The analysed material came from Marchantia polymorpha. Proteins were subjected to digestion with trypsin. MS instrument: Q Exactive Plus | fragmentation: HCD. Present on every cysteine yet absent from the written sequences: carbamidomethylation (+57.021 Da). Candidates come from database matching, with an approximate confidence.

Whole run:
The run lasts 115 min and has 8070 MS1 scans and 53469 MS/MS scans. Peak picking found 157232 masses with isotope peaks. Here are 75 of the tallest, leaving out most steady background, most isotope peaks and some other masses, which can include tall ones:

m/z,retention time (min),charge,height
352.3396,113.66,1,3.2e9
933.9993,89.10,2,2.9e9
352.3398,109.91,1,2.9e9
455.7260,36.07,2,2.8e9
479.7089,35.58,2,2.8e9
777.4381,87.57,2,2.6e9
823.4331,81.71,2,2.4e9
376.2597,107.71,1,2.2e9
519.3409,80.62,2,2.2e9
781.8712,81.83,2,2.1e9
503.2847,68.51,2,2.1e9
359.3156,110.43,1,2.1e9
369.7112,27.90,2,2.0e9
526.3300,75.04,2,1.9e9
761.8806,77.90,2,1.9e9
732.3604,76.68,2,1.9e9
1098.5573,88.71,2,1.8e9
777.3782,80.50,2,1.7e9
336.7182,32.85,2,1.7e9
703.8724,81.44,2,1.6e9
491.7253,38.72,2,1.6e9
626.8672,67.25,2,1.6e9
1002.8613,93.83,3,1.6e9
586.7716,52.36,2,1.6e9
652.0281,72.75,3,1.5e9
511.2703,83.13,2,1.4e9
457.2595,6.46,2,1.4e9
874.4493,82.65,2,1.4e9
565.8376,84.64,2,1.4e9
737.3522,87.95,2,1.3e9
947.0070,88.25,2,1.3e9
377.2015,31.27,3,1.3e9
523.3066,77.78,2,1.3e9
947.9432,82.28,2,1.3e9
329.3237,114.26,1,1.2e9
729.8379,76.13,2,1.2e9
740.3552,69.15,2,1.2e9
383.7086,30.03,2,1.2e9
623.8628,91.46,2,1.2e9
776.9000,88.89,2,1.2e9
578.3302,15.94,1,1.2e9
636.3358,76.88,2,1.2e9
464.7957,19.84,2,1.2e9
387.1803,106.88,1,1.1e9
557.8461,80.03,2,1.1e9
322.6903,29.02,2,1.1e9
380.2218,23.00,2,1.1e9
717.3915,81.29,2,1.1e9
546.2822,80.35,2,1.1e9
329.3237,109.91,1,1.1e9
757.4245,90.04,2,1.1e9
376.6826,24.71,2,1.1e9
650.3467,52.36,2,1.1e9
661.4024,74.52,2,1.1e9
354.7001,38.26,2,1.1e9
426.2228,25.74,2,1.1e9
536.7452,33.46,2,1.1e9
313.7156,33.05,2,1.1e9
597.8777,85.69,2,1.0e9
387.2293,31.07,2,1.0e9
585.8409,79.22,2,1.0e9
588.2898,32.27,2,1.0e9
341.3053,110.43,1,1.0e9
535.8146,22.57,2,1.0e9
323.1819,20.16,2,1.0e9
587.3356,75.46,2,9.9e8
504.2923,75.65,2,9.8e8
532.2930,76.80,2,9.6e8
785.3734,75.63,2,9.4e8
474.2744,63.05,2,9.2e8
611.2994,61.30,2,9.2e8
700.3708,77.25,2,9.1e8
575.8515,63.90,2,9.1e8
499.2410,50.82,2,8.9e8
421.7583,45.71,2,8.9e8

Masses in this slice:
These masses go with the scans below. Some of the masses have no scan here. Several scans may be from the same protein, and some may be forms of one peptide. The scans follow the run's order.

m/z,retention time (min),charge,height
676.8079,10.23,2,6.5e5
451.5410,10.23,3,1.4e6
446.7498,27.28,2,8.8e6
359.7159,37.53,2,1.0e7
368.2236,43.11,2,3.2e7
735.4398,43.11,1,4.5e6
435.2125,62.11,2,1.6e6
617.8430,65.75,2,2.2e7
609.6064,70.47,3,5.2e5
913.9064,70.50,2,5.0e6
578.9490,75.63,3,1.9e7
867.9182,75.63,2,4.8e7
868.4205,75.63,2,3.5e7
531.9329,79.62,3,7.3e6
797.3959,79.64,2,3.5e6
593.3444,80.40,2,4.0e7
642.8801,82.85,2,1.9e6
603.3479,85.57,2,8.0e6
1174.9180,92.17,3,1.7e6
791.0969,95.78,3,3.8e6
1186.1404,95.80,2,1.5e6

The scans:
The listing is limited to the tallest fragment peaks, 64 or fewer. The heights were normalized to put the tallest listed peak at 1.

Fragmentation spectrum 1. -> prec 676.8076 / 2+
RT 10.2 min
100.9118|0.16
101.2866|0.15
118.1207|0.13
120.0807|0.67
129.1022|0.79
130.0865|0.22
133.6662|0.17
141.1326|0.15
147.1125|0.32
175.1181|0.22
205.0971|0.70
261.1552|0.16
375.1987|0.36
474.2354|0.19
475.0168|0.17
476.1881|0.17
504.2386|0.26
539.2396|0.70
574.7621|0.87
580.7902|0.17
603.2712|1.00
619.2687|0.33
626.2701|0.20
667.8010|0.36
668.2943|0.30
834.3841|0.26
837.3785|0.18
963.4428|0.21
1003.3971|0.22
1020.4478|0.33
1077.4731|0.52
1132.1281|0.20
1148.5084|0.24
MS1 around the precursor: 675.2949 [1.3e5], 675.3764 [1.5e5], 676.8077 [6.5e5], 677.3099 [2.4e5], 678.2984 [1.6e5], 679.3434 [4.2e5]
Fragment ions: {"Imm-F": 120.0807, "y1-18": 129.1022, "y1-17": 130.0865, "y1": 147.1125, "b2": 205.0971, "y2": 261.1552, "y4": 375.1987, "y5": 504.2386, "y11^2": 539.2396, "y12^2": 574.7621, "y13^2": 603.2712, "y6": 619.2687, "parent-18^2": 667.8010, "parent-17^2": 668.2943, "y8": 834.3841, "y9": 963.4428, "y10": 1020.4478, "y11": 1077.4731, "y12": 1148.5084}
Top hit: FGAGGESKDEGGNK (99%)

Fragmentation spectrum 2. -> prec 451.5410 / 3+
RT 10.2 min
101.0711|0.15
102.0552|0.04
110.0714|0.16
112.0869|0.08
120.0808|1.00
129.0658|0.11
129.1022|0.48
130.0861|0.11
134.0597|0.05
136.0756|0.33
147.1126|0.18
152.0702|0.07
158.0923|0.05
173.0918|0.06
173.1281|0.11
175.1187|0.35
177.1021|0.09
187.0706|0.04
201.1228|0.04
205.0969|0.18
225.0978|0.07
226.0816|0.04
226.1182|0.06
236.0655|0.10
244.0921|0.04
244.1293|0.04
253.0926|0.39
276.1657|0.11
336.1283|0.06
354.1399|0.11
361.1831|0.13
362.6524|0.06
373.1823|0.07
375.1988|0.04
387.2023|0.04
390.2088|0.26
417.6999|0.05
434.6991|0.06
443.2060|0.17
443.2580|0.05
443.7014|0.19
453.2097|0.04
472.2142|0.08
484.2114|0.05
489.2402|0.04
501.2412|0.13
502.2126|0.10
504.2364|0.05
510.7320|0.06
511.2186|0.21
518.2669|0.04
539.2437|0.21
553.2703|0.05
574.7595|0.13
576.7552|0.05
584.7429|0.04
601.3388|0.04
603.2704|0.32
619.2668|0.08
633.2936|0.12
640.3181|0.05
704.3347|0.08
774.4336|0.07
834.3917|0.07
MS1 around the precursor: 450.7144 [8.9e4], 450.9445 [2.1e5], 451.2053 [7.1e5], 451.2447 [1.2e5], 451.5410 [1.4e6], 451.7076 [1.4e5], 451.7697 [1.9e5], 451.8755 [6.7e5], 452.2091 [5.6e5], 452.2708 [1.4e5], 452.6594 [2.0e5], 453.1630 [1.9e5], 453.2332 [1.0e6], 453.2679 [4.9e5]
Same neutral mass as scan 1, in a different charge state and at about the same time. The peaks in common include that scan's y1, y4, y5, y6, y8, y11^2, y12^2 and y13^2.
Fragment ions: {"Imm-E": 102.0552, "Imm-F": 120.0808, "y1-18": 129.1022, "y1-17": 130.0861, "y1": 147.1126, "a2": 177.1021, "b2": 205.0969, "int. GGE-18": 226.0816, "int. GGE": 244.0921, "y2-17": 244.1293, "y4": 375.1988, "y8^2": 417.6999, "y10-17^2": 502.2126, "y5": 504.2364, "y10^2": 510.7320, "y11^2": 539.2437, "y12^2": 574.7595, "y13^2": 603.2704, "y6": 619.2668, "y8": 834.3917}
Top hit: FGAGGESKDEGGNK (99%)
Another precursor seems to contribute: DHTVSATHGDM[Oxidation]DQNTR (4+), giving y1 175.1187, b2 253.0926, y2 276.1657, b3 354.1399, y3 390.2088, b4 453.2097, y4 518.2669, y5 633.2936

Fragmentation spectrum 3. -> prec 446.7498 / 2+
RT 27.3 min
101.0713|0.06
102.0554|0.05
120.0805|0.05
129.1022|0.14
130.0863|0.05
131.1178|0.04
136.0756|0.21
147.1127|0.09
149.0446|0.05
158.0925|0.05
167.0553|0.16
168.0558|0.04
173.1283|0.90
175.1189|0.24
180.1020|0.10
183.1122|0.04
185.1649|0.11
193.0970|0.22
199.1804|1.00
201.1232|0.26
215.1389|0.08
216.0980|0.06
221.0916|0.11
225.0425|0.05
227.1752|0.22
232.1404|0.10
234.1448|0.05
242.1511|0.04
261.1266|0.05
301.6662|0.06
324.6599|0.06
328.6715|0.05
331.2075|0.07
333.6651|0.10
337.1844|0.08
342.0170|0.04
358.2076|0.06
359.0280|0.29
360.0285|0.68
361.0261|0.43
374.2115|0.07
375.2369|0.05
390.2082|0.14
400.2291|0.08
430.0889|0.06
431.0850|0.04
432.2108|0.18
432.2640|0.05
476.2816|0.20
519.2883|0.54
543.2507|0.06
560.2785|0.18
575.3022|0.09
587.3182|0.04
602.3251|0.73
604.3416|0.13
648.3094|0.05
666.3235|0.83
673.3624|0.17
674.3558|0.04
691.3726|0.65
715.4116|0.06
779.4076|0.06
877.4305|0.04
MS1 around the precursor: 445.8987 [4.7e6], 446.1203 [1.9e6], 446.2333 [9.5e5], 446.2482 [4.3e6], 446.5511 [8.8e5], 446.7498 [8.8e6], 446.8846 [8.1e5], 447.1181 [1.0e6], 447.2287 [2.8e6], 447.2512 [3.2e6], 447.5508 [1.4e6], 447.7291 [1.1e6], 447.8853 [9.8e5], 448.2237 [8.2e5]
Fragment ions: {"y1-17": 158.0925, "y1": 175.1189, "a2": 199.1804, "b2": 227.1752, "y2": 232.1404, "y6-64^2": 301.6662, "y6-18^2": 324.6599, "y3": 331.2075, "y6^2": 333.6651, "y7-64^2": 358.2076, "b3": 374.2115, "y7^2": 390.2082, "y5": 519.2883, "y6-64": 602.3251, "y6-18": 648.3094, "y6": 666.3235, "y7-64": 715.4116, "y7": 779.4076}
Top hit: LIM[Oxidation]STVGR (99%)

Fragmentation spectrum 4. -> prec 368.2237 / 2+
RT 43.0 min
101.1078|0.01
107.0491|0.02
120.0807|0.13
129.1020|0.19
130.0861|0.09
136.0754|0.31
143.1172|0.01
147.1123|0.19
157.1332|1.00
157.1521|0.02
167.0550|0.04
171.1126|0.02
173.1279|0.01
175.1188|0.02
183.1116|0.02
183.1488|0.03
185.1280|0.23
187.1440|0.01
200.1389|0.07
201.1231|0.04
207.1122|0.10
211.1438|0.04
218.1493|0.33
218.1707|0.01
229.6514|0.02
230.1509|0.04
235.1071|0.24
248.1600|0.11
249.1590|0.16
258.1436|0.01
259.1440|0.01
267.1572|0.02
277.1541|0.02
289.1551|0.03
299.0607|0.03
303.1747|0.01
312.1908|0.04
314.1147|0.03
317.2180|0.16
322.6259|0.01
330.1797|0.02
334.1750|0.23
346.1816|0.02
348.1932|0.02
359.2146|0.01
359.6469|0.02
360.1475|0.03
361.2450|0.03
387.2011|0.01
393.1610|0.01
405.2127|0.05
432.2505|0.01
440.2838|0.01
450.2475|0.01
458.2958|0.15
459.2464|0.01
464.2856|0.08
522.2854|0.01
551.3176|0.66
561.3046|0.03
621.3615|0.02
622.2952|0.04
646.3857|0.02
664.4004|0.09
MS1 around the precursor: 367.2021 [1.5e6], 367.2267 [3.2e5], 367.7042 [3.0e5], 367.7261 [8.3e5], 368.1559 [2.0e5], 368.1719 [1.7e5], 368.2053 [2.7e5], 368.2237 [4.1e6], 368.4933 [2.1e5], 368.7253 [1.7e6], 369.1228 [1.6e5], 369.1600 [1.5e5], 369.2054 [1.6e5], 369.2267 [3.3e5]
Fragment ions: {"Imm-K": 101.1078, "Imm-F": 120.0807, "y1-18": 129.1020, "y1-17": 130.0861, "int. VA-28": 143.1172, "y1": 147.1123, "a2": 157.1332, "int. VA": 171.1126, "b2": 185.1280, "y2-18": 200.1389, "y2-17": 201.1231, "int. SF-28": 207.1122, "y2": 218.1493, "int. SF": 235.1071, "y5-18^2": 267.1572, "y3": 317.2180, "int. LSF-18": 330.1797, "int. SFV": 334.1750, "int. LSF": 348.1932, "parent-18^2": 359.2146, "int. SFVA": 405.2127, "y4": 464.2856, "y5": 551.3176, "y6-18": 646.3857, "y6": 664.4004}
Top hit: ALSFVAK (95%)

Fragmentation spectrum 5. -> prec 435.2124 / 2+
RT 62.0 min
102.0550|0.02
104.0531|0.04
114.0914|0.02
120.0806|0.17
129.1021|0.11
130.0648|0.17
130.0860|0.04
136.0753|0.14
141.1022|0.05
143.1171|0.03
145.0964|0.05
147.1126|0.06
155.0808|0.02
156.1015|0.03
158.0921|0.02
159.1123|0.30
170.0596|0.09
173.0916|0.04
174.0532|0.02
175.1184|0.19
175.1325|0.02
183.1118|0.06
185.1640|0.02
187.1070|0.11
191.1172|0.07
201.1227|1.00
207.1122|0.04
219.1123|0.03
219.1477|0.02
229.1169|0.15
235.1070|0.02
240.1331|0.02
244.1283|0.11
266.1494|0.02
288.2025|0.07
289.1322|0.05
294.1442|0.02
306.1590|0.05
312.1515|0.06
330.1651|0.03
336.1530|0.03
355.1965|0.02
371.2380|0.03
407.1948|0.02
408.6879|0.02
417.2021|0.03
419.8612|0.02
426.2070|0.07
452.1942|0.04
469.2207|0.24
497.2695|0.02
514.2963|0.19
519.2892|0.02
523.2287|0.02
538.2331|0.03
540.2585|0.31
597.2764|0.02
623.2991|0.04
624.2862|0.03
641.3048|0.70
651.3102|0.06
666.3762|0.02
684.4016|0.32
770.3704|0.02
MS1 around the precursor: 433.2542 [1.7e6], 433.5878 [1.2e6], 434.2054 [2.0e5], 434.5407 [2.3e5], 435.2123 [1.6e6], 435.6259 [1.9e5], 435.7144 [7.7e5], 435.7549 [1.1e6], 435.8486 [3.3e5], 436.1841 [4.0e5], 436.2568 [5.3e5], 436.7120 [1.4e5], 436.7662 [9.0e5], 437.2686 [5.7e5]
Fragment ions: {"Imm-M": 104.0531, "Imm-Y": 136.0753, "int. TA-28": 145.0964, "int. TA-18": 155.0808, "y1-17": 158.0921, "int. TA": 173.0916, "y1": 175.1184, "a2": 201.1227, "int. AY-28": 207.1122, "b2": 229.1169, "int. AY": 235.1070, "y2-17": 289.1322, "y2": 306.1590, "b3-18": 312.1515, "b3": 330.1651, "int. TAY": 336.1530, "parent-18^2": 426.2070, "y3-17": 452.1942, "y3": 469.2207, "y4-17": 523.2287, "y4": 540.2585, "y5-18": 623.2991, "y5": 641.3048}
Top hit: DLTAYMR (99%)

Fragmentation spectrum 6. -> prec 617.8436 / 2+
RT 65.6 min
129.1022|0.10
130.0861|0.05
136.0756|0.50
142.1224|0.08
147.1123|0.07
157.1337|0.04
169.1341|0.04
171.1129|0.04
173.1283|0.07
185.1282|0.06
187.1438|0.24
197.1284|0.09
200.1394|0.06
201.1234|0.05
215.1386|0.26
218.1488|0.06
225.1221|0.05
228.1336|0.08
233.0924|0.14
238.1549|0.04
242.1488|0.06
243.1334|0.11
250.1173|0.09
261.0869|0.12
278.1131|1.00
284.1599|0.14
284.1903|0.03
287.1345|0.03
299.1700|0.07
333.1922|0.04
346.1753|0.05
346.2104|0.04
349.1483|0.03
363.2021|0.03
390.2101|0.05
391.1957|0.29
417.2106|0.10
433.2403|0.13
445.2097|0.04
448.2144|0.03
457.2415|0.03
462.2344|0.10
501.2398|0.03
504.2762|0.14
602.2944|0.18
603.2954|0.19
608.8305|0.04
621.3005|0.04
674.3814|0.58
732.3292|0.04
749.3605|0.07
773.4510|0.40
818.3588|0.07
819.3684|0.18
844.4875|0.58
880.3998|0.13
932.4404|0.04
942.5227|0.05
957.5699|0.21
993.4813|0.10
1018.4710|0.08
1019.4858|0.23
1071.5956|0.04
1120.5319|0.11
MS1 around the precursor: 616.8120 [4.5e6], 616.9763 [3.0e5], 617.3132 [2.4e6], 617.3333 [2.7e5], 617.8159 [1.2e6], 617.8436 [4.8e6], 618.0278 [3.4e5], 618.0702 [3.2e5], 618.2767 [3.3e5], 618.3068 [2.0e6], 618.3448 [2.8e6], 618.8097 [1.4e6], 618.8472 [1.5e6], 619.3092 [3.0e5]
Fragment ions: {"y1-18": 129.1022, "y1-17": 130.0861, "Imm-Y": 136.0756, "y1": 147.1123, "int. IA-28": 157.1337, "int. AV": 171.1129, "int. IA": 185.1282, "y2-18": 200.1394, "y2-17": 201.1234, "y2": 218.1488, "int. NI": 228.1336, "int. GLA": 242.1488, "a2": 250.1173, "b2-17": 261.0869, "b2": 278.1131, "int. ASQ": 287.1345, "int. NIA": 299.1700, "y3": 346.2104, "a3": 363.2021, "b3": 391.1957, "y4": 433.2403, "b4-17": 445.2097, "b4": 462.2344, "y5": 504.2762, "parent-18^2": 608.8305, "y7": 674.3814, "y8": 773.4510, "y9": 844.4875, "y10": 957.5699}
Top hit: YNIAVGLASQAK (99%)

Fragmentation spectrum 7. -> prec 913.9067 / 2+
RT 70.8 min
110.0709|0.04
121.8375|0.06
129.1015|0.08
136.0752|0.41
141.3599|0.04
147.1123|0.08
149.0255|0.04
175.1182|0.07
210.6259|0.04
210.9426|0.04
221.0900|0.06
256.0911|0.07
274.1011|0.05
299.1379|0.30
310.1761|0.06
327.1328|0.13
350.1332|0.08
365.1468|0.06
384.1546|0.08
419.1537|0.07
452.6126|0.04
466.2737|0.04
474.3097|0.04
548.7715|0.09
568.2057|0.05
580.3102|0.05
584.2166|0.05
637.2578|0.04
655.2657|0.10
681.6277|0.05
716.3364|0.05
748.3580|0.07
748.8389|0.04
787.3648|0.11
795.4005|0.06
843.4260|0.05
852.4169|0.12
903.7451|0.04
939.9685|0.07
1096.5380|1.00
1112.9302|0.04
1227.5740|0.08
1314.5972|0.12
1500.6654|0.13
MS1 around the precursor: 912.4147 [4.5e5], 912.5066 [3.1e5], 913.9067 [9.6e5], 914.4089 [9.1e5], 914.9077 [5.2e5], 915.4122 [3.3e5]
Fragment ions: {"y1-18": 129.1015, "Imm-Y": 136.0752, "y1": 147.1123, "int. YG": 221.0900, "int. GES-18": 256.0911, "int. GES": 274.1011, "a2": 299.1379, "y2": 310.1761, "b2": 327.1328, "int. YGE": 350.1332, "b3": 384.1546, "y10^2": 548.7715, "y5": 580.3102, "y7": 795.4005, "y8": 852.4169, "y10": 1096.5380, "y11": 1227.5740, "y12": 1314.5972, "y14": 1500.6654}
Top hit: YYGESMPFGSQQAAYK (99%)

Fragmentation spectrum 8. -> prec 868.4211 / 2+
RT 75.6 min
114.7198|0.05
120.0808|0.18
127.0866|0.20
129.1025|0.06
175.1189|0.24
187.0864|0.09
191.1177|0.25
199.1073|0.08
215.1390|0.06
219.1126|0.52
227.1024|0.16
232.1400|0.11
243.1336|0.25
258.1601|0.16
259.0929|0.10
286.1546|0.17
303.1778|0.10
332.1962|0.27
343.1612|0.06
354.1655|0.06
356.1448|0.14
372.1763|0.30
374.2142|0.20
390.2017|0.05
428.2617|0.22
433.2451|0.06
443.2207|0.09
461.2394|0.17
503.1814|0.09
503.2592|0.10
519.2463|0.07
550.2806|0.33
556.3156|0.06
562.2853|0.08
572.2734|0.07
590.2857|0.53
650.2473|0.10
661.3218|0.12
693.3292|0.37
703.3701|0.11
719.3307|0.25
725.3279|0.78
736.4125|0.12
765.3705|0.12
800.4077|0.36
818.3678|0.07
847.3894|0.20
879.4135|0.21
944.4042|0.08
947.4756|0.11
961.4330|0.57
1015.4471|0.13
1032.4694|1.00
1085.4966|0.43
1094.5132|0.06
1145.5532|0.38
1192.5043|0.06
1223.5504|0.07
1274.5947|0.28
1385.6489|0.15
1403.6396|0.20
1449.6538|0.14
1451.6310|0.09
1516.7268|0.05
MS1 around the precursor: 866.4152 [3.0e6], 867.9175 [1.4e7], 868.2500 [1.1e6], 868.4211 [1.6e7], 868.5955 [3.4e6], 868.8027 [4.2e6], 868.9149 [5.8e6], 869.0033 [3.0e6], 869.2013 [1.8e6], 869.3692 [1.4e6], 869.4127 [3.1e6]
Fragment ions: {"Imm-F": 120.0808, "y1": 175.1189, "a2": 191.1177, "int. LE-28": 215.1390, "b2": 219.1126, "int. LE": 243.1336, "int. EE": 259.0929, "y2-17": 286.1546, "y2": 303.1778, "b3": 332.1962, "int. LEE-18": 354.1655, "int. LEE": 372.1763, "y3": 374.2142, "int. FLE": 390.2017, "a4": 433.2451, "b4": 461.2394, "y4": 503.2592, "int. FLEE": 519.2463, "a5": 562.2853, "b5-18": 572.2734, "b5": 590.2857, "b6": 703.3701, "y6": 719.3307, "y7": 847.3894, "y8-17": 944.4042, "y8": 961.4330, "y9-17": 1015.4471, "y9": 1032.4694, "b10": 1145.5532, "y11": 1274.5947, "y12": 1403.6396, "y13": 1516.7268}
Top hit: AFLEEIANQESEAQR with an M+1 precursor (99%)

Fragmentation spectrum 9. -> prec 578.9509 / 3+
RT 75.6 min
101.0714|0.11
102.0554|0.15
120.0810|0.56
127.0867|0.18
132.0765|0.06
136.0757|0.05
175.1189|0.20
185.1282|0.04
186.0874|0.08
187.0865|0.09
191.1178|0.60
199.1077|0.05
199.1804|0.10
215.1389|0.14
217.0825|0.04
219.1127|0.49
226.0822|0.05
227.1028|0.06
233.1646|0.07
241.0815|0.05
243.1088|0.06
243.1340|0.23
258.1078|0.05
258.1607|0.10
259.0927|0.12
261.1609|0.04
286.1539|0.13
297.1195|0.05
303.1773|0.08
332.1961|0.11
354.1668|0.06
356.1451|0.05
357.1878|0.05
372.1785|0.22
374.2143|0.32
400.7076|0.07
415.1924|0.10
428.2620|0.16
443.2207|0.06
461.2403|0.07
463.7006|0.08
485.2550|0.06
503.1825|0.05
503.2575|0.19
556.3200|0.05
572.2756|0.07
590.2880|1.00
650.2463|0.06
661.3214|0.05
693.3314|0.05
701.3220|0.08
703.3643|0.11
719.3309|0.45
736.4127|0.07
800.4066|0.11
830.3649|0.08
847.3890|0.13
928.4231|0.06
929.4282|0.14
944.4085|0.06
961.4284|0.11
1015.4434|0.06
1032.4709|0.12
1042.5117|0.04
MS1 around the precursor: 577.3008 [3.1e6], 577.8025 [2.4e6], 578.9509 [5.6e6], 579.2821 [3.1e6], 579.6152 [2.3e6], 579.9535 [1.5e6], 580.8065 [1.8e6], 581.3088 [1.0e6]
Fragment ions: {"Imm-Q": 101.0714, "Imm-E": 102.0554, "Imm-F": 120.0810, "y1": 175.1189, "int. IA": 185.1282, "int. AN": 186.0874, "a2": 191.1178, "int. LE-28": 215.1389, "int. ES": 217.0825, "b2": 219.1127, "int. FL-28": 233.1646, "int. EE-18": 241.0815, "int. NQ": 243.1088, "int. LE": 243.1340, "int. QE": 258.1078, "int. EE": 259.0927, "int. FL": 261.1609, "y2-17": 286.1539, "y2": 303.1773, "b3": 332.1961, "int. LEE-18": 354.1668, "y3-17": 357.1878, "int. LEE": 372.1785, "y3": 374.2143, "y7-18^2": 415.1924, "b4": 461.2403, "y4": 503.2575, "b5-18": 572.2756, "y6-18": 701.3220, "b6": 703.3643, "y6": 719.3309, "y7-17": 830.3649, "y7": 847.3890, "y8-17": 944.4085, "y8": 961.4284, "y9-17": 1015.4434, "y9": 1032.4709}
Top hit: AFLEEIANQESEAQR (99%)

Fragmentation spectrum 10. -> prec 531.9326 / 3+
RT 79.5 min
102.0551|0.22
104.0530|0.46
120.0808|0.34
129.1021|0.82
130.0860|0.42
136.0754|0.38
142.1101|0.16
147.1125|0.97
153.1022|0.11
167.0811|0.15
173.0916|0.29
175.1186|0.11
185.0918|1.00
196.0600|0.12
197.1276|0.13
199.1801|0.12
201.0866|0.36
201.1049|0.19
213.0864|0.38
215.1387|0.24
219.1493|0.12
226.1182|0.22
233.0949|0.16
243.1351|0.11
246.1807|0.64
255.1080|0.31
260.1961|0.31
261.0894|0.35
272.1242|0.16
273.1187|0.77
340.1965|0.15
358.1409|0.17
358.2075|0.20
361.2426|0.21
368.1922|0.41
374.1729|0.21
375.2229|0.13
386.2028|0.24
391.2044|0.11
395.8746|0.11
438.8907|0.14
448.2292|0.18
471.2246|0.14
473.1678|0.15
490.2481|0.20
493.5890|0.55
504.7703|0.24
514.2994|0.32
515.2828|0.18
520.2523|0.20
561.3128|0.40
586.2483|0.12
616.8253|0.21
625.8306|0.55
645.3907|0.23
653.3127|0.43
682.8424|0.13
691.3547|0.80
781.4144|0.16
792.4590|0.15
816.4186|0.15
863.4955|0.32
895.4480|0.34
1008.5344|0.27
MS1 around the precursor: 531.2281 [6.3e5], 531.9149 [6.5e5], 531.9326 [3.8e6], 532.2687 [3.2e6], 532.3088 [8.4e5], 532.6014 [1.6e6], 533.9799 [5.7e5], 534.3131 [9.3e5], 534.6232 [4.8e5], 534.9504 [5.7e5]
Fragment ions: {"Imm-E": 102.0551, "Imm-M": 104.0530, "y1-18": 129.1021, "y1-17": 130.0860, "Imm-Y": 136.0754, "y1": 147.1125, "a2": 185.0918, "b2": 213.0864, "int. EL-28": 215.1387, "int. ME-28": 233.0949, "int. EL": 243.1351, "y2": 246.1807, "int. ME": 261.0894, "int. PME": 358.1409, "int. MEL": 374.1729, "y3": 375.2229, "y6^2": 391.2044, "y7^2": 448.2292, "int. PMEL": 471.2246, "b4": 473.1678, "y4": 490.2481, "y12^3": 493.5890, "y8^2": 504.7703, "y9^2": 561.3128, "b5": 586.2483, "y10-18^2": 616.8253, "y10^2": 625.8306, "y5": 653.3127, "y11-17^2": 682.8424, "y11^2": 691.3547, "y6": 781.4144, "y7": 895.4480, "y8": 1008.5344}
Top hit: DPMELLNKYDEVK (99%)

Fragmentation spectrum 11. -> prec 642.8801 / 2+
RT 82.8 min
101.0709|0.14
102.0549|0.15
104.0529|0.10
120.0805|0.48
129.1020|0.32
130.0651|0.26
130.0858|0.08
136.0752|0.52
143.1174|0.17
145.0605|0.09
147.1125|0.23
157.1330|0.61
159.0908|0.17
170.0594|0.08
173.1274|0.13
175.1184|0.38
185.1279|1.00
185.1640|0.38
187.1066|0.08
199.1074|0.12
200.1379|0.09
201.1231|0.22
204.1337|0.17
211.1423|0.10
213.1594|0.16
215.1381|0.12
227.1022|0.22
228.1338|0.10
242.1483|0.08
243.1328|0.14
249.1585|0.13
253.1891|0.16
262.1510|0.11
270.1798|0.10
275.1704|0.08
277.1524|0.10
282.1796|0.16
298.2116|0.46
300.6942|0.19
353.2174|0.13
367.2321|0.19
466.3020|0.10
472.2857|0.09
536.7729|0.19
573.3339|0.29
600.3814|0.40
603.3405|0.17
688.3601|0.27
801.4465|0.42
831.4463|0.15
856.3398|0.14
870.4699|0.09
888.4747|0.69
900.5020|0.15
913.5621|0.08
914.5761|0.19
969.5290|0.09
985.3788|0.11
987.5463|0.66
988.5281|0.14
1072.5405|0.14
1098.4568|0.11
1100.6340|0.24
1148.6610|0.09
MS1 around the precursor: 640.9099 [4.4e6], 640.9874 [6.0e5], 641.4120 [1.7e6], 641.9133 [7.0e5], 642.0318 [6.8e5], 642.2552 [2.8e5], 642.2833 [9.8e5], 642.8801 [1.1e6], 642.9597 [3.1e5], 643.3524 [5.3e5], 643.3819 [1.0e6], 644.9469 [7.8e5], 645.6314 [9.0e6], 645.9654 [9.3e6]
Fragment ions: {"Imm-Q": 101.0709, "y1-18": 129.1020, "y1-17": 130.0858, "y1": 147.1125, "a2": 157.1330, "b2": 185.1279, "y2-17": 187.1066, "y2": 204.1337, "int. LAG": 242.1483, "y3": 275.1704, "b3": 298.2116, "b4-18": 367.2321, "b5-18": 466.3020, "y6": 573.3339, "y7": 688.3601, "y8": 801.4465, "y10-18": 969.5290, "y10": 987.5463, "y11": 1100.6340}
Top hit: AILSVLDGQLAGK (99%)

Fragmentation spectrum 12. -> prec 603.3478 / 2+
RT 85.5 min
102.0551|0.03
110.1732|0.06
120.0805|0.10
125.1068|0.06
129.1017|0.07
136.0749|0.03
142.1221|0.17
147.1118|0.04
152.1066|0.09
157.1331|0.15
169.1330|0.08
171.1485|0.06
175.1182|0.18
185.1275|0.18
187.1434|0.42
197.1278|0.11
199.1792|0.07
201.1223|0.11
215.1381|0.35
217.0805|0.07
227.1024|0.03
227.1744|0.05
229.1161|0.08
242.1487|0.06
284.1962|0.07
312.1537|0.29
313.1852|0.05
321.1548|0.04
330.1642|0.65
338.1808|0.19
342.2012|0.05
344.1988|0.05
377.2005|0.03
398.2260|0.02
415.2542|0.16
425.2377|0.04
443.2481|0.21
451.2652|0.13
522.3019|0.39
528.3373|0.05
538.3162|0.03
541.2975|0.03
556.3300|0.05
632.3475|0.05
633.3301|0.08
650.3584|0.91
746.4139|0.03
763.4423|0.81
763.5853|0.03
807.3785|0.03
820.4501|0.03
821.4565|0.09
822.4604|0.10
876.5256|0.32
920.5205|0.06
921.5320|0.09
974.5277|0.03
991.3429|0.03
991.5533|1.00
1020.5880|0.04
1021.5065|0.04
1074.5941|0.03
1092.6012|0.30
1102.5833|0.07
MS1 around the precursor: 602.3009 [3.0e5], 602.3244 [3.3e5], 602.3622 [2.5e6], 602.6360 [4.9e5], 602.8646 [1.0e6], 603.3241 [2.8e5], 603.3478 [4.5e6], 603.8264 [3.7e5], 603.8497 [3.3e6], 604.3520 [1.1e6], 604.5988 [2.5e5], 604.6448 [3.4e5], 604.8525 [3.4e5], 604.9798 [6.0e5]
Fragment ions: {"Imm-Y": 136.0749, "int. AI-28": 157.1331, "y1": 175.1182, "int. AI": 185.1275, "a2": 187.1434, "b2-18": 197.1278, "int. LL-28": 199.1792, "int. DL-28": 201.1223, "b2": 215.1381, "int. TD": 217.0805, "int. LL": 227.1744, "int. DL": 229.1161, "int. LQ": 242.1487, "b3-18": 312.1537, "int. LQA": 313.1852, "y2-17": 321.1548, "b3": 330.1642, "y2": 338.1808, "int. DLL": 342.2012, "a4": 415.2542, "b4-18": 425.2377, "b4": 443.2481, "y3": 451.2652, "y4": 522.3019, "a5": 528.3373, "b5-18": 538.3162, "b5": 556.3300, "y5-17": 633.3301, "y5": 650.3584, "y6-17": 746.4139, "y6": 763.4423, "y7": 876.5256, "y8-17": 974.5277, "y8": 991.5533, "y9-18": 1074.5941, "y9": 1092.6012}
Top hit: LTDLLQAIYR (99%)

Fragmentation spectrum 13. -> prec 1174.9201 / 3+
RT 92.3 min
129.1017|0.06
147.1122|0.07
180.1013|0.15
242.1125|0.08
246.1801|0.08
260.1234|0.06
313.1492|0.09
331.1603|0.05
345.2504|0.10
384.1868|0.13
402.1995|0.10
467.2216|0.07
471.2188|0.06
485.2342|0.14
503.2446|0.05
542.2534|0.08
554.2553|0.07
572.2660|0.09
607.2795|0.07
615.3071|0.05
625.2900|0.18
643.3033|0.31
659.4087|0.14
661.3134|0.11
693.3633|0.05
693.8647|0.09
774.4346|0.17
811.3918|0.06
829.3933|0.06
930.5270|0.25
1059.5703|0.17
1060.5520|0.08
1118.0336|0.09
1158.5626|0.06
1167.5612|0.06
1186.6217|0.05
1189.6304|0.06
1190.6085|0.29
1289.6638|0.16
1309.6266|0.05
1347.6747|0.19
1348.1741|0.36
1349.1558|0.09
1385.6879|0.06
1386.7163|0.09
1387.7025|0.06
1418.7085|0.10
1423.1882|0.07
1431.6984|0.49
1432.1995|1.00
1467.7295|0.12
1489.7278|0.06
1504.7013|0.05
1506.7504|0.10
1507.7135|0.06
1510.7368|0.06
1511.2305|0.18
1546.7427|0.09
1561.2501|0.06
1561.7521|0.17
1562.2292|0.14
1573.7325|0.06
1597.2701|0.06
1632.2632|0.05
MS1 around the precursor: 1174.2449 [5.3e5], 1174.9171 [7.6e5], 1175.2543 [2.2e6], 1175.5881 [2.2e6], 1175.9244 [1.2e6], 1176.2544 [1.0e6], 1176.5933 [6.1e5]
Fragment ions: {"y1-18": 129.1017, "y1": 147.1122, "b3-18": 242.1125, "y2": 246.1801, "b3": 260.1234, "b4-18": 313.1492, "b4": 331.1603, "y3": 345.2504, "b5-18": 384.1868, "b5": 402.1995, "b6-18": 485.2342, "b6": 503.2446, "b7-18": 572.2660, "b8-18": 643.3033, "y7": 659.4087, "b8": 661.3134, "y8": 774.4346, "b10-18": 811.3918, "b10": 829.3933, "y10": 930.5270, "y11": 1059.5703, "b24-17^2": 1158.5626, "y12": 1190.6085, "y13": 1289.6638, "y26^2": 1347.6747, "y26^2+i": 1348.1741, "b15-18": 1387.7025, "y14": 1418.7085, "y28-17^2": 1423.1882, "y28^2": 1431.6984, "y28^2+i": 1432.1995, "y15": 1489.7278, "b31^2": 1504.7013, "b16": 1506.7504, "y30^2": 1510.7368, "y30^2+i": 1511.2305, "y31^2": 1561.2501, "y31^2+i": 1561.7521}
Top hit: TGTAATSAPAPPREPTPLEMGAEVMEGVDSGAVVVK (99%)

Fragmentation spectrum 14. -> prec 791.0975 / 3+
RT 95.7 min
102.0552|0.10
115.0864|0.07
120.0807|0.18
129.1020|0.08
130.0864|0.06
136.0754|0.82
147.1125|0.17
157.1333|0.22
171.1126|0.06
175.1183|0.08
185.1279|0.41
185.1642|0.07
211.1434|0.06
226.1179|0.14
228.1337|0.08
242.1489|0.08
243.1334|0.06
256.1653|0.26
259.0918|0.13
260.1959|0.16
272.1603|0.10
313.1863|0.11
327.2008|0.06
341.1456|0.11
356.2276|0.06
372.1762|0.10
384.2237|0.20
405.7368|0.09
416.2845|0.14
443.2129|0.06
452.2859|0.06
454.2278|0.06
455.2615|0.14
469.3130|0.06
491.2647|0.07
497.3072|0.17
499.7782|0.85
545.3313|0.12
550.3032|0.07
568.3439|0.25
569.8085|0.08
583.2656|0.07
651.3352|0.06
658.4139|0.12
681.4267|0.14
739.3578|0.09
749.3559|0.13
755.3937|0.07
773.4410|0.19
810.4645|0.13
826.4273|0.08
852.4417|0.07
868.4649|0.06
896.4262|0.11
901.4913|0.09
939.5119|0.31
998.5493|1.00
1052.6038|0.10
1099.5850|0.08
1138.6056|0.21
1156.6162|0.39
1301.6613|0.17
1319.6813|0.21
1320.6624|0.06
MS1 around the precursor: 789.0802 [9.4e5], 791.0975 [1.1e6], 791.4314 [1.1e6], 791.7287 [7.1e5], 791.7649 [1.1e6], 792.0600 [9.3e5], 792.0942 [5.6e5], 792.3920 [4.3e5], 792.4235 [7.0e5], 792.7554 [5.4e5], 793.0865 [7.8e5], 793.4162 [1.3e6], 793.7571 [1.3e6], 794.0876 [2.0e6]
Fragment ions: {"Imm-E": 102.0552, "y1-18": 129.1020, "y1-17": 130.0864, "Imm-Y": 136.0754, "y1": 147.1125, "a2": 157.1333, "int. GL": 171.1126, "b2": 185.1279, "int. PQ": 226.1179, "int. AGL": 242.1489, "int. IE": 243.1334, "b3": 256.1653, "int. EE": 259.0918, "y2": 260.1959, "int. AAGL": 313.1863, "b4": 327.2008, "int. PQD": 341.1456, "a5": 356.2276, "int. IEE": 372.1762, "b5": 384.2237, "y4": 416.2845, "int. AIEE": 443.2129, "int. PQDI": 454.2278, "a6": 469.3130, "y9-17^2": 491.2647, "b6": 497.3072, "y9^2": 499.7782, "y5": 545.3313, "y10^2": 550.3032, "b7": 568.3439, "y11-18^2": 569.8085, "y12-18^2": 651.3352, "y6": 658.4139, "b8": 681.4267, "y7": 773.4410, "b9": 810.4645, "y8": 901.4913, "b10": 939.5119, "y9": 998.5493, "b11": 1052.6038, "y11-18": 1138.6056, "y11": 1156.6162, "y12-18": 1301.6613, "y12": 1319.6813}
Top hit: IAAAGLAIEELYGTPQDIEGVIK (99%)

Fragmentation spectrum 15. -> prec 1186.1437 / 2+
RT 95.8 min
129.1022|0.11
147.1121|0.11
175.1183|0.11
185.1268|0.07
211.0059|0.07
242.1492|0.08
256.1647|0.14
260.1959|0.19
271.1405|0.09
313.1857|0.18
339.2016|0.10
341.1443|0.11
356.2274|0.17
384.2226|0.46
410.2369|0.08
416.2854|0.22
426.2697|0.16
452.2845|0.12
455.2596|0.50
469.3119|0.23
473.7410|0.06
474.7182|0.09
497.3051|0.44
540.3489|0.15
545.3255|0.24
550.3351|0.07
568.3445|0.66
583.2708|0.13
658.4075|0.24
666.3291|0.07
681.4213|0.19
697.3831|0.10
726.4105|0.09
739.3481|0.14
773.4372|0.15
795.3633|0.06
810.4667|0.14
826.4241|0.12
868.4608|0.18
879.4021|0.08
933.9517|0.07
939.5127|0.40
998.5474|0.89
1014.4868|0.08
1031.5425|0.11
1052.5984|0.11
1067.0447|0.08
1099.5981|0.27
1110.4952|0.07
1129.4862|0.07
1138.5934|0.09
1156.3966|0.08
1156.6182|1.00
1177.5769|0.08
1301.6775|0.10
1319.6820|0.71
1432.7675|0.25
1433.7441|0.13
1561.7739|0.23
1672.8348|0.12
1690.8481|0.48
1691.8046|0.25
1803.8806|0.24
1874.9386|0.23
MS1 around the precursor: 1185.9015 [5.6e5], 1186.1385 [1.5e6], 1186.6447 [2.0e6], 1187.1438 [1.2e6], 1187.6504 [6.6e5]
Same neutral mass as scan 14, at another charge and at about the same time. Recurring here: that scan's y2, y4, y5, y6, y7, y9, y11 and y12.
Fragment ions: {"y1-18": 129.1022, "y1": 147.1121, "b2": 185.1268, "int. AGL": 242.1492, "b3": 256.1647, "y2": 260.1959, "int. AAAG": 271.1405, "int. AAGL": 313.1857, "int. PQD": 341.1443, "a5": 356.2274, "b5": 384.2226, "y4": 416.2854, "a6": 469.3119, "b6": 497.3051, "a7": 540.3489, "y5": 545.3255, "b7-18": 550.3351, "b7": 568.3445, "int. PQDIE": 583.2708, "y6": 658.4075, "b8": 681.4213, "y7": 773.4372, "b9": 810.4667, "b10": 939.5127, "y9": 998.5474, "b11": 1052.5984, "y10": 1099.5981, "y11-18": 1138.5934, "y11": 1156.6182, "y12-18": 1301.6775, "y12": 1319.6820, "y13": 1432.7675, "y15-18": 1672.8348, "y15": 1690.8481}
Top hit: IAAAGLAIEELYGTPQDIEGVIK (98%)

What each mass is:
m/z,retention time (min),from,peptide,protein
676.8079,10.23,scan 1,FGAGGESKDEGGNK,Uncharacterized protein (A0A176VXQ0)
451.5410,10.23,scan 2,FGAGGESKDEGGNK,Uncharacterized protein (A0A176VXQ0)
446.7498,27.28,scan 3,LIM[Oxidation]STVGR,Uncharacterized protein (A0A176VXQ0)
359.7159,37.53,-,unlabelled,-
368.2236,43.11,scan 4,ALSFVAK,Uncharacterized protein (A0A176VXQ0)
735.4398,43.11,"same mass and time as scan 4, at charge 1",ALSFVAK,Uncharacterized protein (A0A176VXQ0)
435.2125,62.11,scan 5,DLTAYMR,Uncharacterized protein (A0A176VXQ0)
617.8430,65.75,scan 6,YNIAVGLASQAK,Uncharacterized protein (A0A176VXQ0)
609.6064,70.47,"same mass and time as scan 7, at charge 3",YYGESMPFGSQQAAYK,Lysosomal Pro-X carboxypeptidase (A0A176VJF0)
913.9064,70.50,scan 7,YYGESMPFGSQQAAYK,Lysosomal Pro-X carboxypeptidase (A0A176VJF0)
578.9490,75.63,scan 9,AFLEEIANQESEAQR,Uncharacterized protein (A0A176VXQ0)
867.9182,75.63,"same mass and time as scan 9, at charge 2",AFLEEIANQESEAQR,Uncharacterized protein (A0A176VXQ0)
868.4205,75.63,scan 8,AFLEEIANQESEAQR with an M+1 precursor,Uncharacterized protein (A0A176VXQ0)
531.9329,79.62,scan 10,DPMELLNKYDEVK,Uncharacterized protein (A0A176VXQ0)
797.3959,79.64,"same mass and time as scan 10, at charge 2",DPMELLNKYDEVK,Uncharacterized protein (A0A176VXQ0)
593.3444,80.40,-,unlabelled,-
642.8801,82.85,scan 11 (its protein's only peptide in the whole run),AILSVLDGQLAGK,Uncharacterized protein (A0AAF6AKT8) (rests on one peptide)
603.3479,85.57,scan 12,LTDLLQAIYR,Uncharacterized protein (A0A176VXQ0)
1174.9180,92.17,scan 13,TGTAATSAPAPPREPTPLEMGAEVMEGVDSGAVVVK,Uncharacterized protein (A0A176VXQ0)
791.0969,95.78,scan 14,IAAAGLAIEELYGTPQDIEGVIK,Uncharacterized protein (A0A176VXQ0)
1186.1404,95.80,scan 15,IAAAGLAIEELYGTPQDIEGVIK,Uncharacterized protein (A0A176VXQ0)

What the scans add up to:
- Scans 1, 2, 3, 4, 5, 6, 8, 9, 10, 12, 13, 14 and 15: 10 peptides of Uncharacterized protein (AXG93_2982s1090, A0A176VXQ0). These scans cover residues 330-343, 371-419, 556-570, 576-587, 629-638, 649-656, 757-763, 1341-1347 and 1426-1448 of its 1461 residues.